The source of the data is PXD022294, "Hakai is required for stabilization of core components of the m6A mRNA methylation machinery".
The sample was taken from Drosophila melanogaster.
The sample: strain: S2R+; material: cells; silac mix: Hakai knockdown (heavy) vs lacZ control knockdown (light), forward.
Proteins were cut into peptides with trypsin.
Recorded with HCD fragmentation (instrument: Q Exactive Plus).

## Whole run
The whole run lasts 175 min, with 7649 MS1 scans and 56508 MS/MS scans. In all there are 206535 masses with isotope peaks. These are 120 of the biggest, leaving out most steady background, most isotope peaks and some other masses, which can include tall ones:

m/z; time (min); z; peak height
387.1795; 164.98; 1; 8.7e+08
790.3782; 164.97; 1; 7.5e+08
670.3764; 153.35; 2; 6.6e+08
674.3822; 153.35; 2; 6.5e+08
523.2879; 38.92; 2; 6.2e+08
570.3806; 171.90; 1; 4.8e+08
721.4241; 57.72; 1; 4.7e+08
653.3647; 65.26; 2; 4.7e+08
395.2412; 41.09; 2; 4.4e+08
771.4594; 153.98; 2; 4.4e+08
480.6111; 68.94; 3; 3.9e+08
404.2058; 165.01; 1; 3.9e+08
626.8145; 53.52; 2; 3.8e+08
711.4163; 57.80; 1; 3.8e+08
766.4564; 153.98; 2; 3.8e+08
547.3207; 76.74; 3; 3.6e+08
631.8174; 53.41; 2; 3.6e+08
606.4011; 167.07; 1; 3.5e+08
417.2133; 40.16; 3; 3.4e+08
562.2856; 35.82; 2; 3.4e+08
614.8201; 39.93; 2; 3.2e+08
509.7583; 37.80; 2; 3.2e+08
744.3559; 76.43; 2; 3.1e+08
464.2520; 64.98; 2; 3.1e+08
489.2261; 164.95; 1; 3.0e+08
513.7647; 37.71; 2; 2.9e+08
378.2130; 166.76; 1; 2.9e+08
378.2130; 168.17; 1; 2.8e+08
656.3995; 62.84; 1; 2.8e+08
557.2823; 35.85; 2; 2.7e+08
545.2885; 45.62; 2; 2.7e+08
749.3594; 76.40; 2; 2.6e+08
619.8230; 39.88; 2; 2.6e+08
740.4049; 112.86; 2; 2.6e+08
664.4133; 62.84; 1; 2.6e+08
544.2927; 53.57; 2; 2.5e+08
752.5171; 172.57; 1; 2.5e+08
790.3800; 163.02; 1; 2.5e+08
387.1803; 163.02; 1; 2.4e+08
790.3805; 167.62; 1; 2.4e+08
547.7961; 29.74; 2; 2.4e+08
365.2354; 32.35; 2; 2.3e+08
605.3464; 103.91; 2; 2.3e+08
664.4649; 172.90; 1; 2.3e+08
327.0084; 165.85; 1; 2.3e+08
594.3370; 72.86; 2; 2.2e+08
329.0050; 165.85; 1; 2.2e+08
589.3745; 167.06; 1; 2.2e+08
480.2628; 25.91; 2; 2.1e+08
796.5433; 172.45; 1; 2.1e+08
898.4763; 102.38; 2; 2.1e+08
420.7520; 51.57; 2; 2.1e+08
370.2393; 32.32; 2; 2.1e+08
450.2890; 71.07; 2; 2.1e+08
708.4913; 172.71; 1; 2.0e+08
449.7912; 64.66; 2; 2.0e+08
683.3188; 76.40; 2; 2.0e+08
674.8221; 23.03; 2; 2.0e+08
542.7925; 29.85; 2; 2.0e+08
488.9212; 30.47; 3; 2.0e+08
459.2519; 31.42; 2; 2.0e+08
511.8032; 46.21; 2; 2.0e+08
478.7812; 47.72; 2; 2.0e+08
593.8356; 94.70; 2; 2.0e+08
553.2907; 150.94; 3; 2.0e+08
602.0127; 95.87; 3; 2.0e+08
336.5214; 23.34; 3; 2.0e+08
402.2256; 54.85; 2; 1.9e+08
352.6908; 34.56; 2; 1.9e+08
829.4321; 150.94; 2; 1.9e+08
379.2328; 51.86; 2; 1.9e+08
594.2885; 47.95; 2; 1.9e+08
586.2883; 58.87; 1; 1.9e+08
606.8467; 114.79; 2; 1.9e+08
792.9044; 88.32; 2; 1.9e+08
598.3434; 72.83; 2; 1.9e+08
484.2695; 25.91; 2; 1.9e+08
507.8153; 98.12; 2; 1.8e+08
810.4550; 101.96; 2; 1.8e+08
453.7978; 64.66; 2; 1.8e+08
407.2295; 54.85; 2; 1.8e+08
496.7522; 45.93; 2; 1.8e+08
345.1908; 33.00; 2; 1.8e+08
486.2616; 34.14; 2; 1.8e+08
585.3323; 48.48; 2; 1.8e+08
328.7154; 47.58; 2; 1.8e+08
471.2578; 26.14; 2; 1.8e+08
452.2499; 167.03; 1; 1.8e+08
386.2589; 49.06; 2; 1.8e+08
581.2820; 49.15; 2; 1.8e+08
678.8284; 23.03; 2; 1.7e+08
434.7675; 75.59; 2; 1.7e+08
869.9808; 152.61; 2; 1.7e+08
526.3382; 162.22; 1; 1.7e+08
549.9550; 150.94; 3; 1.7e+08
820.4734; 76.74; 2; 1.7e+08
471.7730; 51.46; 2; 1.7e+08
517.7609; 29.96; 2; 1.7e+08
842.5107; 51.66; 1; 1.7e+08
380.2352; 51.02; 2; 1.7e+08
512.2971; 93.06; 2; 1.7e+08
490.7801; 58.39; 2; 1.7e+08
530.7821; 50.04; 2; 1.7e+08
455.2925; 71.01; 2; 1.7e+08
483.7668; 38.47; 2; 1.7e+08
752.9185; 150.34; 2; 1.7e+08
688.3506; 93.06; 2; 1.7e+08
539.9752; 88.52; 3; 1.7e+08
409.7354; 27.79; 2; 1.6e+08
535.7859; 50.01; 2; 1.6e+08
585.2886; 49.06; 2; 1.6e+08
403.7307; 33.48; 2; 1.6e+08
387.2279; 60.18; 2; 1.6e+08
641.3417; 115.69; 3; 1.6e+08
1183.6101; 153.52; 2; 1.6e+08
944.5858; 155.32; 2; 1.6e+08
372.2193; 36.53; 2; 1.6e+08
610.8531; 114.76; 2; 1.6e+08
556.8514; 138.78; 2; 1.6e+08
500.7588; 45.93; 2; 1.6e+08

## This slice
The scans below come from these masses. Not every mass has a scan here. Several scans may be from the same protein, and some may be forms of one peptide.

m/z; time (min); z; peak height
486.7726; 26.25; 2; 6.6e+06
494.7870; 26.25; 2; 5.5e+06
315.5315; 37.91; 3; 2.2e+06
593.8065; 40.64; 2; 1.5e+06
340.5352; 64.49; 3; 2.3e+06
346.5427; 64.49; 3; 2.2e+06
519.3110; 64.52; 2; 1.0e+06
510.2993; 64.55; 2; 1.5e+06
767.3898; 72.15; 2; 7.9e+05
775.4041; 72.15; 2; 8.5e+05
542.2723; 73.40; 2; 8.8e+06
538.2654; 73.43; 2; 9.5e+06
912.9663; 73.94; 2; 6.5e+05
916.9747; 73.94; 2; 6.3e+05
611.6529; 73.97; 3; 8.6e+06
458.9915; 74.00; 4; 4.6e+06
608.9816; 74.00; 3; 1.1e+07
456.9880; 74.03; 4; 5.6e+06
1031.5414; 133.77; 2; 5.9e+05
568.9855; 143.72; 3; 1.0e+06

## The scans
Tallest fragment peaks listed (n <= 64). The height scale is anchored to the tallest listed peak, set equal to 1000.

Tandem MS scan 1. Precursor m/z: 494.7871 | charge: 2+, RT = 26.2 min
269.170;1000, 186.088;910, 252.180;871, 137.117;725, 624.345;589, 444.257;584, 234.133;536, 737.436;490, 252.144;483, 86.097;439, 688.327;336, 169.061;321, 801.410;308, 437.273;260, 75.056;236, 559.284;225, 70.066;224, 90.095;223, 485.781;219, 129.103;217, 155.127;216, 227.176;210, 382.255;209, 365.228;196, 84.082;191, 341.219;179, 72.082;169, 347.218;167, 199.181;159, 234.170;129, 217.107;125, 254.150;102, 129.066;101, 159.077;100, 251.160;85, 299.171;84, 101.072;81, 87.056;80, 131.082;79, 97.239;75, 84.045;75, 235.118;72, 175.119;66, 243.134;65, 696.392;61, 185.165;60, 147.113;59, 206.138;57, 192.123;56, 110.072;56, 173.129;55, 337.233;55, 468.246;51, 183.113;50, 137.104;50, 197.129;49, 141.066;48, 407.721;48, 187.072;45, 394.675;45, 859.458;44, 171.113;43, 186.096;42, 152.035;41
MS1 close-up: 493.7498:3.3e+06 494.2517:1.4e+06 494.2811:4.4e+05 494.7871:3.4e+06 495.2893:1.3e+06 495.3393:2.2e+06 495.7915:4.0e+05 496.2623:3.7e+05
Candidate peptides:
  DK(+8)LGESVPK(+8), probability 99%
What each peak is: 252.180 -> y2 | 137.117 -> y1-18 | 624.345 -> y6 | 234.133 -> b2-18 | 737.436 -> y7 | 252.144 -> b2 | 86.097 -> imm. L/I | 437.273 -> y8^2+ | 70.066 -> imm. P | 485.781 -> precursor-18^2+ | 155.127 -> y1 | 365.228 -> b3 | 72.082 -> imm. V | 347.218 -> b3-18 | 234.170 -> y2-18 | 84.045 -> imm. E-18 | 235.118 -> b2-17 | 337.233 -> a3

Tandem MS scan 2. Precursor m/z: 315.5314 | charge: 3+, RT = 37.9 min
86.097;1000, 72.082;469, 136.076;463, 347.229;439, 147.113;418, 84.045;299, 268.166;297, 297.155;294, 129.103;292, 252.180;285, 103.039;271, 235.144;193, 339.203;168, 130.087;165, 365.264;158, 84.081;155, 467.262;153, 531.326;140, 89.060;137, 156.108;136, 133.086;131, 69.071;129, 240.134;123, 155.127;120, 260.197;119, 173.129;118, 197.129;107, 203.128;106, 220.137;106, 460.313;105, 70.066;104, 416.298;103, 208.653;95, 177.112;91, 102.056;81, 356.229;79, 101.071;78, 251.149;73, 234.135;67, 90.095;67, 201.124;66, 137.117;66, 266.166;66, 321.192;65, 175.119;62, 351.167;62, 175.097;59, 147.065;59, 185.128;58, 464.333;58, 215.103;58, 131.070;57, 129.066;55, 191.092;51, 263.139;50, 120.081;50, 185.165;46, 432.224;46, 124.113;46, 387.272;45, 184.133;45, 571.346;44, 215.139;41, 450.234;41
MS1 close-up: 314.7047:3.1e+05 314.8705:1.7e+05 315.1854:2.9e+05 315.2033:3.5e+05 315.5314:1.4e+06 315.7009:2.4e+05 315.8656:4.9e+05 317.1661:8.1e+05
Candidate peptides: unknown

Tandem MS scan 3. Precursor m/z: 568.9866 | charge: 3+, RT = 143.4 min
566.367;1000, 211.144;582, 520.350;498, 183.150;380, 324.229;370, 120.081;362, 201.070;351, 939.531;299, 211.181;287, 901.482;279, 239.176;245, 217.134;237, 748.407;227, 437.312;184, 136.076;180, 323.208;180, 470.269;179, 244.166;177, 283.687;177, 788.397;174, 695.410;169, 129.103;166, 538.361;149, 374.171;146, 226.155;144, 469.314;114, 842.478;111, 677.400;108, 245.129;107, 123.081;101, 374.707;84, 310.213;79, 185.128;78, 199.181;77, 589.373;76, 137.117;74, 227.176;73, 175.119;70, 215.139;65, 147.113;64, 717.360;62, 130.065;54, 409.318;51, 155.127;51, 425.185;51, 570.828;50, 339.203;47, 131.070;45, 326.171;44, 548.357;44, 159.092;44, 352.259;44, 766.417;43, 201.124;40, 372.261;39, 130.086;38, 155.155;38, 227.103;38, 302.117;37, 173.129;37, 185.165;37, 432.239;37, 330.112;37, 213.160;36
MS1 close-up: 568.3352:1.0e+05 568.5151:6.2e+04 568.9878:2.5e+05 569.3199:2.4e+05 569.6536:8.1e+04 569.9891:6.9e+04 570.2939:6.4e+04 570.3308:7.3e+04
Candidate peptides: unassigned

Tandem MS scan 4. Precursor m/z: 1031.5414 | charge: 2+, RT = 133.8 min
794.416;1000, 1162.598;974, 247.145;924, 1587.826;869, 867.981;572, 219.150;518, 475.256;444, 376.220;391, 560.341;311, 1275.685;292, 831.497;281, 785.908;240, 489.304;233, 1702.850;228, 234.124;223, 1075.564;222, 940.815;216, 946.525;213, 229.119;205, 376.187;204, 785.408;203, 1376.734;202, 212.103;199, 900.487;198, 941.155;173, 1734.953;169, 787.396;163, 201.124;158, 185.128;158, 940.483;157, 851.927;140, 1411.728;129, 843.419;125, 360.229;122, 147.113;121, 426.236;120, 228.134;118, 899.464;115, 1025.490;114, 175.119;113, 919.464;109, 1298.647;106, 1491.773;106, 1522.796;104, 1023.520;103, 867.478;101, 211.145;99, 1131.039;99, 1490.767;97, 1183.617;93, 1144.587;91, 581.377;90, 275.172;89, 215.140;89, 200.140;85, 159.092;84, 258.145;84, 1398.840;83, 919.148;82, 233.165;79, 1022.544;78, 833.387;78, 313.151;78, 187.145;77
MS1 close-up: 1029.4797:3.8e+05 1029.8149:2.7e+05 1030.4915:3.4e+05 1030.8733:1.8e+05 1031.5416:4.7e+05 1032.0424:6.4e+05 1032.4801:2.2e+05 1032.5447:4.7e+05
Candidate peptides:
  VFLDPNTLSEDGTIALTQK, probability 99%
What each peak is: 794.416 -> y15^2+ | 1162.598 -> y11 | 247.145 -> b2 | 1587.826 -> y15 | 219.150 -> a2 | 475.256 -> b4 | 376.220 -> y3 | 560.341 -> y5 | 1275.685 -> y12 | 831.497 -> y8 | 785.908 -> y15-17^2+ | 489.304 -> y4 | 1702.850 -> y16 | 1075.564 -> y10 | 946.525 -> y9 | 229.119 -> internal-LD | 376.187 -> internal-FLD | 785.408 -> y15-18^2+ | 1376.734 -> y13 | 212.103 -> internal-PN | 900.487 -> b8 | 787.396 -> b7 | 201.124 -> internal-LS | 185.128 -> internal-IA | 851.927 -> y16^2+ | 843.419 -> y16-17^2+ | 360.229 -> b3 | 147.113 -> y1 | 426.236 -> internal-PNTL | 899.464 -> y17-18^2+ | 1491.773 -> y14 iso1 | 1490.767 -> y14 | 1144.587 -> y11-18 | 275.172 -> y2 | 215.140 -> internal-TL | 258.145 -> y2-17 | 1022.544 -> precursor-18^2+ | 313.151 -> internal-PNT | 187.145 -> internal-TL-28

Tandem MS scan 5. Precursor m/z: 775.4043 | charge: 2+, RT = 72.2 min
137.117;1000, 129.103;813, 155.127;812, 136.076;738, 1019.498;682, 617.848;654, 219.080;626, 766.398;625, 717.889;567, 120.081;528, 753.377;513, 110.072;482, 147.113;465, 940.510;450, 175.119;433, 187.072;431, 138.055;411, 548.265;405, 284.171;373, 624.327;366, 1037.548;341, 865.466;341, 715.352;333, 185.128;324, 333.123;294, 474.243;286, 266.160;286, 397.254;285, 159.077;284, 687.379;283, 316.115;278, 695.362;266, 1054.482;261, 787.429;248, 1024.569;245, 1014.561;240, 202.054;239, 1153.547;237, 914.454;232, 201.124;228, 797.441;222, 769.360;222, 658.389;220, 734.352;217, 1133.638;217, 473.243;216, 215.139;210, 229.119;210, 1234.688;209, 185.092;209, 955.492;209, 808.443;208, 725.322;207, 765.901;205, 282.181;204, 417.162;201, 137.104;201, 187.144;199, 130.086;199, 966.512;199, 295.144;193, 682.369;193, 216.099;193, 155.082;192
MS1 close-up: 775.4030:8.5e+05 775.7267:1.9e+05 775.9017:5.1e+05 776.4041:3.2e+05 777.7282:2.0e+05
Candidate peptides:
  DAETGK(+8)DLSEVLEK(+8), probability 99%
What each peak is: 137.117 -> y1-18 | 155.127 -> y1 | 617.848 -> y11^2+ | 766.398 -> precursor-18^2+ | 717.889 -> y13^2+ | 940.510 -> y8 | 187.072 -> b2 | 284.171 -> y2 | 266.160 -> y2-18 | 397.254 -> y3 | 159.077 -> a2 | 316.115 -> b3 | 1054.482 -> b10 | 1153.547 -> b11 | 1133.638 -> y10 | 1234.688 -> y11 | 725.322 -> b7 | 417.162 -> b4 | 682.369 -> y12^2+

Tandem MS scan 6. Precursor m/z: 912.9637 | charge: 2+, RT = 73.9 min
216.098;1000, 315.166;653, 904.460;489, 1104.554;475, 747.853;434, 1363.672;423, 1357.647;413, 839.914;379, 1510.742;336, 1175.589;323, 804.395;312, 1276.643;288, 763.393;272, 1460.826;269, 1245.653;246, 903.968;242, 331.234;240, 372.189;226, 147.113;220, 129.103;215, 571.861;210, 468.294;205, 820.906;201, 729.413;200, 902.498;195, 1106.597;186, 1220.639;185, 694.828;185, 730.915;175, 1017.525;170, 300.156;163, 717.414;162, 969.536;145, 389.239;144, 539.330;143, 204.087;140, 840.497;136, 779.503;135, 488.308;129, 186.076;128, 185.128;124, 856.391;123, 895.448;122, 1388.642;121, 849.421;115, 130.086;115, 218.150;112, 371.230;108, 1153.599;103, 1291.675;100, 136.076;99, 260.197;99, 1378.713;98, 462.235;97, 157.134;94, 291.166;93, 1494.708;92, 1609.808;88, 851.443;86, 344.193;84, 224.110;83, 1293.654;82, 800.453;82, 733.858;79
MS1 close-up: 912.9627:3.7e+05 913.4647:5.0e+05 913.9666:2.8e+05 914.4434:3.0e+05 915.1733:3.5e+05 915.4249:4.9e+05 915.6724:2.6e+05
Candidate peptides:
  AIDFSANHETSLAHLAK, probability 90%
What each peak is: 904.460 -> precursor-17^2+ | 747.853 -> b14^2+ | 1357.647 -> b13 | 839.914 -> b16^2+ | 804.395 -> b15^2+ | 763.393 -> y14^2+ | 903.968 -> precursor-18^2+ | 331.234 -> y3 | 147.113 -> y1 | 129.103 -> y1-18 | 468.294 -> y4 | 820.906 -> y15^2+ | 1106.597 -> y10 | 1220.639 -> y11 | 300.156 -> b3 | 969.536 -> y9 | 539.330 -> y5 | 840.497 -> y8 | 185.128 -> b2 | 856.391 -> b8 | 130.086 -> y1-17 | 218.150 -> y2 | 1291.675 -> y12 | 1378.713 -> y13 | 157.134 -> a2 | 1494.708 -> b14

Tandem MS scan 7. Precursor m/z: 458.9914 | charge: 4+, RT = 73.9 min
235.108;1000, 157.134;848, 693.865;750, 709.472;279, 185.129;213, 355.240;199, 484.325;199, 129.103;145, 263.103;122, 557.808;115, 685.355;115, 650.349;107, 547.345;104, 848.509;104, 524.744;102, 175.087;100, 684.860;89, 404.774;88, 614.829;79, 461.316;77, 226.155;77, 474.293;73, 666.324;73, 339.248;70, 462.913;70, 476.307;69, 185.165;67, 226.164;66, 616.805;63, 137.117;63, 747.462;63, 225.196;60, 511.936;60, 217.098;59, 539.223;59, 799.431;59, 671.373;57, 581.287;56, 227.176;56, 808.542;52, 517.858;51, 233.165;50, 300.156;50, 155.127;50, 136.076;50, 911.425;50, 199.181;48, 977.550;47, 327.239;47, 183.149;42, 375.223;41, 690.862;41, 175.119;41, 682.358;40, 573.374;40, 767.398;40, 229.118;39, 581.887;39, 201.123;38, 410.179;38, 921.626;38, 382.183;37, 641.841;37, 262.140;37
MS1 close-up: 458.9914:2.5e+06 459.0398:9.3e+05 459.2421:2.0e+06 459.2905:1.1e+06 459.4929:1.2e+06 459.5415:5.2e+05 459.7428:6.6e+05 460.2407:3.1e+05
Against scan 6, the neutral mass is about 8.02 Da heavier. Shared peaks include that scan's b2 and b3. Moved by the same mass: that scan's y3 to 339.248, y4 to 476.307, y5 to 547.345, y8 to 848.509, y9 to 977.550.
Candidate peptides:
  AIDFSANHETSLAHLAK(+8), probability 99%
What each peak is: 235.108 -> internal-FS | 157.134 -> a2 | 693.865 -> y13^2+ | 185.129 -> b2 | 263.103 -> internal-DF | 557.808 -> y10^2+ | 685.355 -> y13-17^2+ | 650.349 -> y12^2+ | 547.345 -> y5 | 848.509 -> y8 | 684.860 -> y13-18^2+ | 614.829 -> y11^2+ | 339.248 -> y3 | 462.913 -> y13^3+ | 476.307 -> y4 | 226.164 -> y2 | 137.117 -> y1-18 | 747.462 -> y7 | 511.936 -> y14^3+ | 217.098 -> internal-FS-18 | 300.156 -> b3 | 155.127 -> y1 | 977.550 -> y9 | 767.398 -> y14^2+ | 229.118 -> internal-ID | 201.123 -> internal-SL | 410.179 -> internal-SANH | 641.841 -> y12-17^2+

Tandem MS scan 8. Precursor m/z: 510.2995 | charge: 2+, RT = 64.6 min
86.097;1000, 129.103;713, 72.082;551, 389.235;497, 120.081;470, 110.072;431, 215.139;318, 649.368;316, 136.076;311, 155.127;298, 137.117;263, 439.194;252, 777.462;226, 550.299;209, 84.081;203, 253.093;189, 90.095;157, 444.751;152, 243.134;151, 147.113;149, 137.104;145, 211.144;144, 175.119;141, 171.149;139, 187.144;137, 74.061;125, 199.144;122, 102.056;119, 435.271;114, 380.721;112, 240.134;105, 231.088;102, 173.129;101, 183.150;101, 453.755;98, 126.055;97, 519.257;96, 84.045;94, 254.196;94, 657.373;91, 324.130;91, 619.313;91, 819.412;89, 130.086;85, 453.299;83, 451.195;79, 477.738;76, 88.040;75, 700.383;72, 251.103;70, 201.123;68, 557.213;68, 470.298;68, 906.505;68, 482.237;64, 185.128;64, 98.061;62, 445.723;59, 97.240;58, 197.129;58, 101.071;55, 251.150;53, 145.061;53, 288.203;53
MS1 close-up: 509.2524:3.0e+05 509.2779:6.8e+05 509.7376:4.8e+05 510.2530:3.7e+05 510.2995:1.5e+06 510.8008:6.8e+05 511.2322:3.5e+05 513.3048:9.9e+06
Candidate peptides:
  LEKVDFLR, probability 99%
What each peak is: 86.097 -> imm. L/I | 72.082 -> imm. V | 389.235 -> y6^2+ | 120.081 -> imm. F | 215.139 -> a2 | 649.368 -> y5 | 777.462 -> y6 | 550.299 -> y4 | 84.081 -> imm. K-17 | 444.751 -> y7-18^2+ | 243.134 -> b2 | 175.119 -> y1 | 102.056 -> imm. E | 435.271 -> y3 | 380.721 -> y6-17^2+ | 453.755 -> y7^2+ | 84.045 -> imm. E-18 | 88.040 -> imm. D | 470.298 -> b4 | 906.505 -> y7 | 288.203 -> y2

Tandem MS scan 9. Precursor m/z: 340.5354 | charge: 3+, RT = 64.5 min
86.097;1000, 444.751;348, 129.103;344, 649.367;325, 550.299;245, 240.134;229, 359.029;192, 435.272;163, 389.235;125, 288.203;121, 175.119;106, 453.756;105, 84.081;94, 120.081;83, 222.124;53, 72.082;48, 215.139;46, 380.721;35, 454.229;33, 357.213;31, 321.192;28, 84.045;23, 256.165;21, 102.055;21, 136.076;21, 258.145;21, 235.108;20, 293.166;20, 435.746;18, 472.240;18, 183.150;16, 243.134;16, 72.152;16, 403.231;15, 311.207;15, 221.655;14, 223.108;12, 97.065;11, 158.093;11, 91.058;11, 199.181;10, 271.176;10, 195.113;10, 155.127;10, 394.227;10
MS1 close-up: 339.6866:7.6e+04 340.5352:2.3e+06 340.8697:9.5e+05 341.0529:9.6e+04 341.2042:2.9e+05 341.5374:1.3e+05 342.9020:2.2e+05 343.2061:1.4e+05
The same neutral mass as scan 8, at another charge and at about the same time. Shared peaks include that scan's b2, y1, y2, y3, y4, y5, y6^2+ and y7^2+.
Candidate peptides:
  LEKVDFLR, probability 99%
What each peak is: 86.097 -> imm. L/I | 444.751 -> y7-18^2+ | 649.367 -> y5 | 550.299 -> y4 | 240.134 -> internal-EK-18 | 435.272 -> y3 | 389.235 -> y6^2+ | 288.203 -> y2 | 175.119 -> y1 | 453.756 -> y7^2+ | 84.081 -> imm. K-17 | 120.081 -> imm. F | 72.082 -> imm. V | 215.139 -> a2 | 380.721 -> y6-17^2+ | 357.213 -> internal-EKV | 84.045 -> imm. E-18 | 102.055 -> imm. E | 258.145 -> internal-EK | 293.166 -> b5^2+ | 472.240 -> internal-EKVD | 243.134 -> b2 | 158.093 -> y1-17 | 271.176 -> y2-17

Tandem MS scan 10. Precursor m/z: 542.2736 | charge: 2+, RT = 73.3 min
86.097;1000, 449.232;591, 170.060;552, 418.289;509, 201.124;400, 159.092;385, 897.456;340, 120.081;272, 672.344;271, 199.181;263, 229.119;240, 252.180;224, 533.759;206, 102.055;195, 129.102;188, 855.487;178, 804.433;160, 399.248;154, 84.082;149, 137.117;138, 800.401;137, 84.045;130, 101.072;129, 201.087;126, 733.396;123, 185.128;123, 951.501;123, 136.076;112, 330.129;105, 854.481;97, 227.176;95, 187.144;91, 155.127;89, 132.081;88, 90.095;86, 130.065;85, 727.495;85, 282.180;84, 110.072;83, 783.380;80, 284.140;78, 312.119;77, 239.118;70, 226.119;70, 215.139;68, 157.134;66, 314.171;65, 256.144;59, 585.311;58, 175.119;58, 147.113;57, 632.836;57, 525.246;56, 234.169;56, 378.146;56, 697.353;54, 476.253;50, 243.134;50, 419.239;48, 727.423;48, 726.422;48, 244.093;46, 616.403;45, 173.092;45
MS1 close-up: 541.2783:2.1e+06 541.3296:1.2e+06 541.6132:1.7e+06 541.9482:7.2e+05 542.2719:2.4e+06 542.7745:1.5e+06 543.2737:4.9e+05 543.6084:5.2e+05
Candidate peptides:
  WPQSADFPK(+8), probability 99%
What each peak is: 449.232 -> y8^2+ | 159.092 -> imm. W | 897.456 -> y8 | 120.081 -> imm. F | 672.344 -> y6 | 252.180 -> y2 | 533.759 -> precursor-17^2+ | 399.248 -> y3 | 137.117 -> y1-18 | 800.401 -> y7 | 84.045 -> imm. Q-17 | 101.072 -> imm. Q | 155.127 -> y1 | 783.380 -> y7-17 | 284.140 -> b2 | 256.144 -> a2 | 585.311 -> y5 | 234.169 -> y2-18

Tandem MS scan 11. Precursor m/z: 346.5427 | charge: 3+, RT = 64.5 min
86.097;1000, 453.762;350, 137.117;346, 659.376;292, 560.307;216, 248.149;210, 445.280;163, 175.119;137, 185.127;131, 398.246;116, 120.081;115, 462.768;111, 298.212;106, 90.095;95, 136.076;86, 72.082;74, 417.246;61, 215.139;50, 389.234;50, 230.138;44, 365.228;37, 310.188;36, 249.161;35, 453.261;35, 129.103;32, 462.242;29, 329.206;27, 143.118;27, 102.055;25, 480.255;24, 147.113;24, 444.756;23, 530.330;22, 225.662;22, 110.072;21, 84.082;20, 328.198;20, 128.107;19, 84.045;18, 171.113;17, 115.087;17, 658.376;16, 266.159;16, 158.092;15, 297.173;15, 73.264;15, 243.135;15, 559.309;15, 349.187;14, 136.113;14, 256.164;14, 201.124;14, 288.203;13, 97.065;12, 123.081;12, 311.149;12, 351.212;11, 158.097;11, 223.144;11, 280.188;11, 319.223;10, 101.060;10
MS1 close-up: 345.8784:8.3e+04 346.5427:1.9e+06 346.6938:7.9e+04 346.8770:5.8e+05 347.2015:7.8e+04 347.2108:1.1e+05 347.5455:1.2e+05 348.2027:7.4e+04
Against scan 8, the neutral mass is about 18.02 Da heavier. Shared peaks include scan 8's b2. Shifted by that mass, divided by the ion's charge: that scan's y6^2+ to 398.246, y7^2+ to 462.768.
Candidate peptides:
  LEK(+8)VDFLR(+10), probability 99%
What each peak is: 86.097 -> imm. L/I | 453.762 -> y7-18^2+ | 659.376 -> y5 | 560.307 -> y4 | 248.149 -> internal-EK(+8)-18 | 445.280 -> y3 | 185.127 -> y1 | 398.246 -> y6^2+ | 120.081 -> imm. F | 462.768 -> y7^2+ | 298.212 -> y2 | 72.082 -> imm. V | 215.139 -> a2 | 365.228 -> internal-EK(+8)V | 102.055 -> imm. E | 480.255 -> internal-EK(+8)VD | 84.045 -> imm. E-18 | 266.159 -> internal-EK(+8) | 297.173 -> b5^2+ | 243.135 -> b2 | 351.212 -> internal-K(+8)VD | 223.144 -> y3^2+

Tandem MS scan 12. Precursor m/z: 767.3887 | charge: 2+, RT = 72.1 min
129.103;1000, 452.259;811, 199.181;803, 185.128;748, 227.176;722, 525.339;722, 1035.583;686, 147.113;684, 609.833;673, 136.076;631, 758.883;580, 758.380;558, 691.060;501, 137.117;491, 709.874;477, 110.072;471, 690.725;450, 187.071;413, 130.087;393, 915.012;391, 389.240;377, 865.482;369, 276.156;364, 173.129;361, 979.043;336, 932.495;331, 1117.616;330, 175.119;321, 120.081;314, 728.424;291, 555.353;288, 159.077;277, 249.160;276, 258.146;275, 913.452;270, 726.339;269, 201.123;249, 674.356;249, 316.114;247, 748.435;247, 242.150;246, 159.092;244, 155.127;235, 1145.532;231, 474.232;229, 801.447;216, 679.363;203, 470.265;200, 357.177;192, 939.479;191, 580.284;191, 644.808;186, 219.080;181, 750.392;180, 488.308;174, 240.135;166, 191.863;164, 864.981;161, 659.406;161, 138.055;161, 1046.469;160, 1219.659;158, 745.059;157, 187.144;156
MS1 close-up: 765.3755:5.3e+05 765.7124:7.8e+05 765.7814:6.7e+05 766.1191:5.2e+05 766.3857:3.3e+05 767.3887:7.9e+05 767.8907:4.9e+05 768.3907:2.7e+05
Compared with scan 5, the neutral mass is about 16.03 Da lighter. The peaks in common include that scan's b2 and b3. Moved by the same mass, divided by the ion's charge: scan 5's y10 to 1117.616, y11^2+ to 609.833, y12^2+ to 674.356, y13^2+ to 709.874.
Candidate peptides:
  DAETGKDLSEVLEK, probability 99%
What each peak is: 129.103 -> y1-18 | 147.113 -> y1 | 609.833 -> y11^2+ | 758.883 -> precursor-18^2+ iso1 | 758.380 -> precursor-18^2+ | 709.874 -> y13^2+ | 187.071 -> b2 | 130.087 -> y1-17 | 389.240 -> y3 | 276.156 -> y2 | 932.495 -> y8 | 1117.616 -> y10 | 159.077 -> a2 | 258.146 -> y2-18 | 674.356 -> y12^2+ | 316.114 -> b3 | 1145.532 -> b11 | 488.308 -> y4 | 1046.469 -> b10

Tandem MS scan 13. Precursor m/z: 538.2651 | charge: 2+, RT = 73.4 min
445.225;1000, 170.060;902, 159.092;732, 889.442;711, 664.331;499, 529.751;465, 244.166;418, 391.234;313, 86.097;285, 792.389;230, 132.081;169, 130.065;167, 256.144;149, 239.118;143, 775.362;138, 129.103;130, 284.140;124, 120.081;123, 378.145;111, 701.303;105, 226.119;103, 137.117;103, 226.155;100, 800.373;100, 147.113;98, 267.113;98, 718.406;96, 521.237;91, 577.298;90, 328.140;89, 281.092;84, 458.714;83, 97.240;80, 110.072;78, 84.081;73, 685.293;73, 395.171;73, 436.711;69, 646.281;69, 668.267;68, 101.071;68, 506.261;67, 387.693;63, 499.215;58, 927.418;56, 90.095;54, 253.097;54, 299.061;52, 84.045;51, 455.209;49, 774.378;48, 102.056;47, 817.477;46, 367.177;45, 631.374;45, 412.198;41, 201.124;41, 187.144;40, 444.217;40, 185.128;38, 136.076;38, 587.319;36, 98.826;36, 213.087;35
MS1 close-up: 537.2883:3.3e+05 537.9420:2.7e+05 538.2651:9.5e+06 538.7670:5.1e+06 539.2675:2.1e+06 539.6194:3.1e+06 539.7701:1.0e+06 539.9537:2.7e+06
Against scan 10, this peptide measures about 8.02 Da lighter. Shared peaks include scan 10's b2. Shifted by that mass: scan 10's y1 to 147.113, y2 to 244.166, y3 to 391.234, y5 to 577.298, y6 to 664.331.
Candidate peptides:
  WPQSADFPK, probability 99%
What each peak is: 445.225 -> y8^2+ | 159.092 -> imm. W | 889.442 -> y8 | 664.331 -> y6 | 529.751 -> precursor-17^2+ | 244.166 -> y2 | 391.234 -> y3 | 792.389 -> y7 | 256.144 -> a2 | 775.362 -> y7-17 | 129.103 -> y1-18 | 284.140 -> b2 | 120.081 -> imm. F | 226.119 -> internal-PQ | 226.155 -> y2-18 | 147.113 -> y1 | 577.298 -> y5 | 84.081 -> imm. K-17 | 685.293 -> b6 | 395.171 -> b3-17 | 436.711 -> y8-17^2+ | 646.281 -> internal-PQSADF | 668.267 -> b6-17 | 101.071 -> imm. Q | 506.261 -> y4 | 387.693 -> y7-18^2+ | 499.215 -> internal-PQSAD | 84.045 -> imm. Q-17 | 774.378 -> y7-18 | 412.198 -> b3

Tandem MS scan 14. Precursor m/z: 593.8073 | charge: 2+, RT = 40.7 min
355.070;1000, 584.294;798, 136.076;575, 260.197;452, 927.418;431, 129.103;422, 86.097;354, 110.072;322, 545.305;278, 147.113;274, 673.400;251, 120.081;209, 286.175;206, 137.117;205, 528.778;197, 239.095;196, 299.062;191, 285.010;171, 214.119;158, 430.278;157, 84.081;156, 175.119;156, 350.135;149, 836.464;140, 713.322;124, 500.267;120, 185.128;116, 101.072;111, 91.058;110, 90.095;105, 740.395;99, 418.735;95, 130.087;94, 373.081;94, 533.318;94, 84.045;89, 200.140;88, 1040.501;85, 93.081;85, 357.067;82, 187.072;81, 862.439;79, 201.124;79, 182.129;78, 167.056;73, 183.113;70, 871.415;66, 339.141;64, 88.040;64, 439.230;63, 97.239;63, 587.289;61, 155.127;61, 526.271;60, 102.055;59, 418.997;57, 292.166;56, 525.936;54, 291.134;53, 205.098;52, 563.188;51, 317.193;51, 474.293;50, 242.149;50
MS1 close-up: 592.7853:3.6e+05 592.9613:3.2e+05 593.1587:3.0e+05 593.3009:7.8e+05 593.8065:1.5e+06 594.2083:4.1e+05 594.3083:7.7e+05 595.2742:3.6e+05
Candidate peptides:
  EGYYKDLAAR picked at isotope +1, probability 90%
What each peak is: 584.294 -> precursor-18^2+ | 136.076 -> imm. Y | 86.097 -> imm. L/I | 545.305 -> y5 | 673.400 -> y6 | 528.778 -> y9^2+ | 430.278 -> y4 | 84.081 -> imm. K-17 | 175.119 -> y1 | 350.135 -> b3 | 836.464 -> y7 | 500.267 -> y8^2+ | 418.735 -> y7^2+ | 84.045 -> imm. E-18 | 187.072 -> b2 | 88.040 -> imm. D | 102.055 -> a1 | 317.193 -> y3

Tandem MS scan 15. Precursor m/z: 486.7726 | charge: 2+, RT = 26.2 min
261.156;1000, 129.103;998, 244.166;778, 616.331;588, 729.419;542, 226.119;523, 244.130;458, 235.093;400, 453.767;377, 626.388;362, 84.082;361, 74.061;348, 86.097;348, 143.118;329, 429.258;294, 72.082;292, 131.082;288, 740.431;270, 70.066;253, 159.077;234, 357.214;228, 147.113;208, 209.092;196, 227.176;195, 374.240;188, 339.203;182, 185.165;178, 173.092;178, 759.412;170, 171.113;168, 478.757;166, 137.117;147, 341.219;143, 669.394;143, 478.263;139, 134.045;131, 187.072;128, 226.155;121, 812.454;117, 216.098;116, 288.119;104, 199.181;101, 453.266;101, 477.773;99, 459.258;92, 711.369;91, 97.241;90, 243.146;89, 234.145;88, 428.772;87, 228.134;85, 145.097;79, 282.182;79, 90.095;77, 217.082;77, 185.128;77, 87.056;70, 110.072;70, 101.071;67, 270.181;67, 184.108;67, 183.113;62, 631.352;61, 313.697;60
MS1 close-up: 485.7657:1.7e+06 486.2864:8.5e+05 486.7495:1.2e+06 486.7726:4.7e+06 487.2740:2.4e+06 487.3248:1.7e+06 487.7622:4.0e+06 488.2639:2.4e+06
Candidate peptides:
  DKLGESVPK, probability 85%
  anything else, probability 15%
What each peak is: 129.103 -> y1-18 | 244.166 -> y2 | 616.331 -> y6 | 729.419 -> y7 | 226.119 -> b2-18 | 244.130 -> b2 | 84.082 -> imm. K-17 | 86.097 -> imm. L/I | 429.258 -> y8^2+ | 72.082 -> imm. V | 70.066 -> imm. P | 357.214 -> b3 | 147.113 -> y1 | 339.203 -> b3-18 | 478.263 -> precursor-17^2+ | 226.155 -> y2-18 | 711.369 -> b7-18

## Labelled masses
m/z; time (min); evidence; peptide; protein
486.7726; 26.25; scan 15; DKLGESVPK; RabGGTa
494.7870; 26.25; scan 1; DK(+8)LGESVPK(+8); RabGGTa
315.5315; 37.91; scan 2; unlabelled; -
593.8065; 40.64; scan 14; EGYYKDLAAR picked at isotope +1; RabGGTa
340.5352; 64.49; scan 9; LEKVDFLR; RabGGTa
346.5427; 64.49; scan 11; LEK(+8)VDFLR(+10); RabGGTa
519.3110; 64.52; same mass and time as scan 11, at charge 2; LEK(+8)VDFLR(+10); RabGGTa
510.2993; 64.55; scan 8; LEKVDFLR; RabGGTa
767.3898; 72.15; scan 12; DAETGKDLSEVLEK; Prolyl endopeptidase (Q9VKW5)
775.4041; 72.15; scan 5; DAETGK(+8)DLSEVLEK(+8); Prolyl endopeptidase (Q9VKW5)
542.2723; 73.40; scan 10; WPQSADFPK(+8); RabGGTa
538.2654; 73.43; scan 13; WPQSADFPK; RabGGTa
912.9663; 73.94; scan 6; AIDFSANHETSLAHLAK; RabGGTa
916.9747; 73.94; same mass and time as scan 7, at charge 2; AIDFSANHETSLAHLAK(+8); RabGGTa
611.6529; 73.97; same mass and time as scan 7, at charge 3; AIDFSANHETSLAHLAK(+8); RabGGTa
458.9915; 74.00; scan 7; AIDFSANHETSLAHLAK(+8); RabGGTa
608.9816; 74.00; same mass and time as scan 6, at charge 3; AIDFSANHETSLAHLAK; RabGGTa
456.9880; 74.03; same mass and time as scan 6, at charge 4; AIDFSANHETSLAHLAK; RabGGTa
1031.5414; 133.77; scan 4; VFLDPNTLSEDGTIALTQK; Prolyl endopeptidase (Q9VKW5)
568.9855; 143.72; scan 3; unlabelled; -

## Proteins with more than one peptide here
- Scans 1, 6, 7, 8, 9, 10, 11, 13, 14 and 15: 5 peptides of Geranylgeranyl transferase type-2 subunit alpha (RabGGTa, Q9VN77). These scans cover residues 413-447, 457-465 and 498-506 of its 515 residues.
- Scans 4, 5 and 12: 2 peptides of Prolyl endopeptidase (Dmel\CG5355, Q9VKW5). These scans cover residues 158-176 and 203-216 of its 756 residues.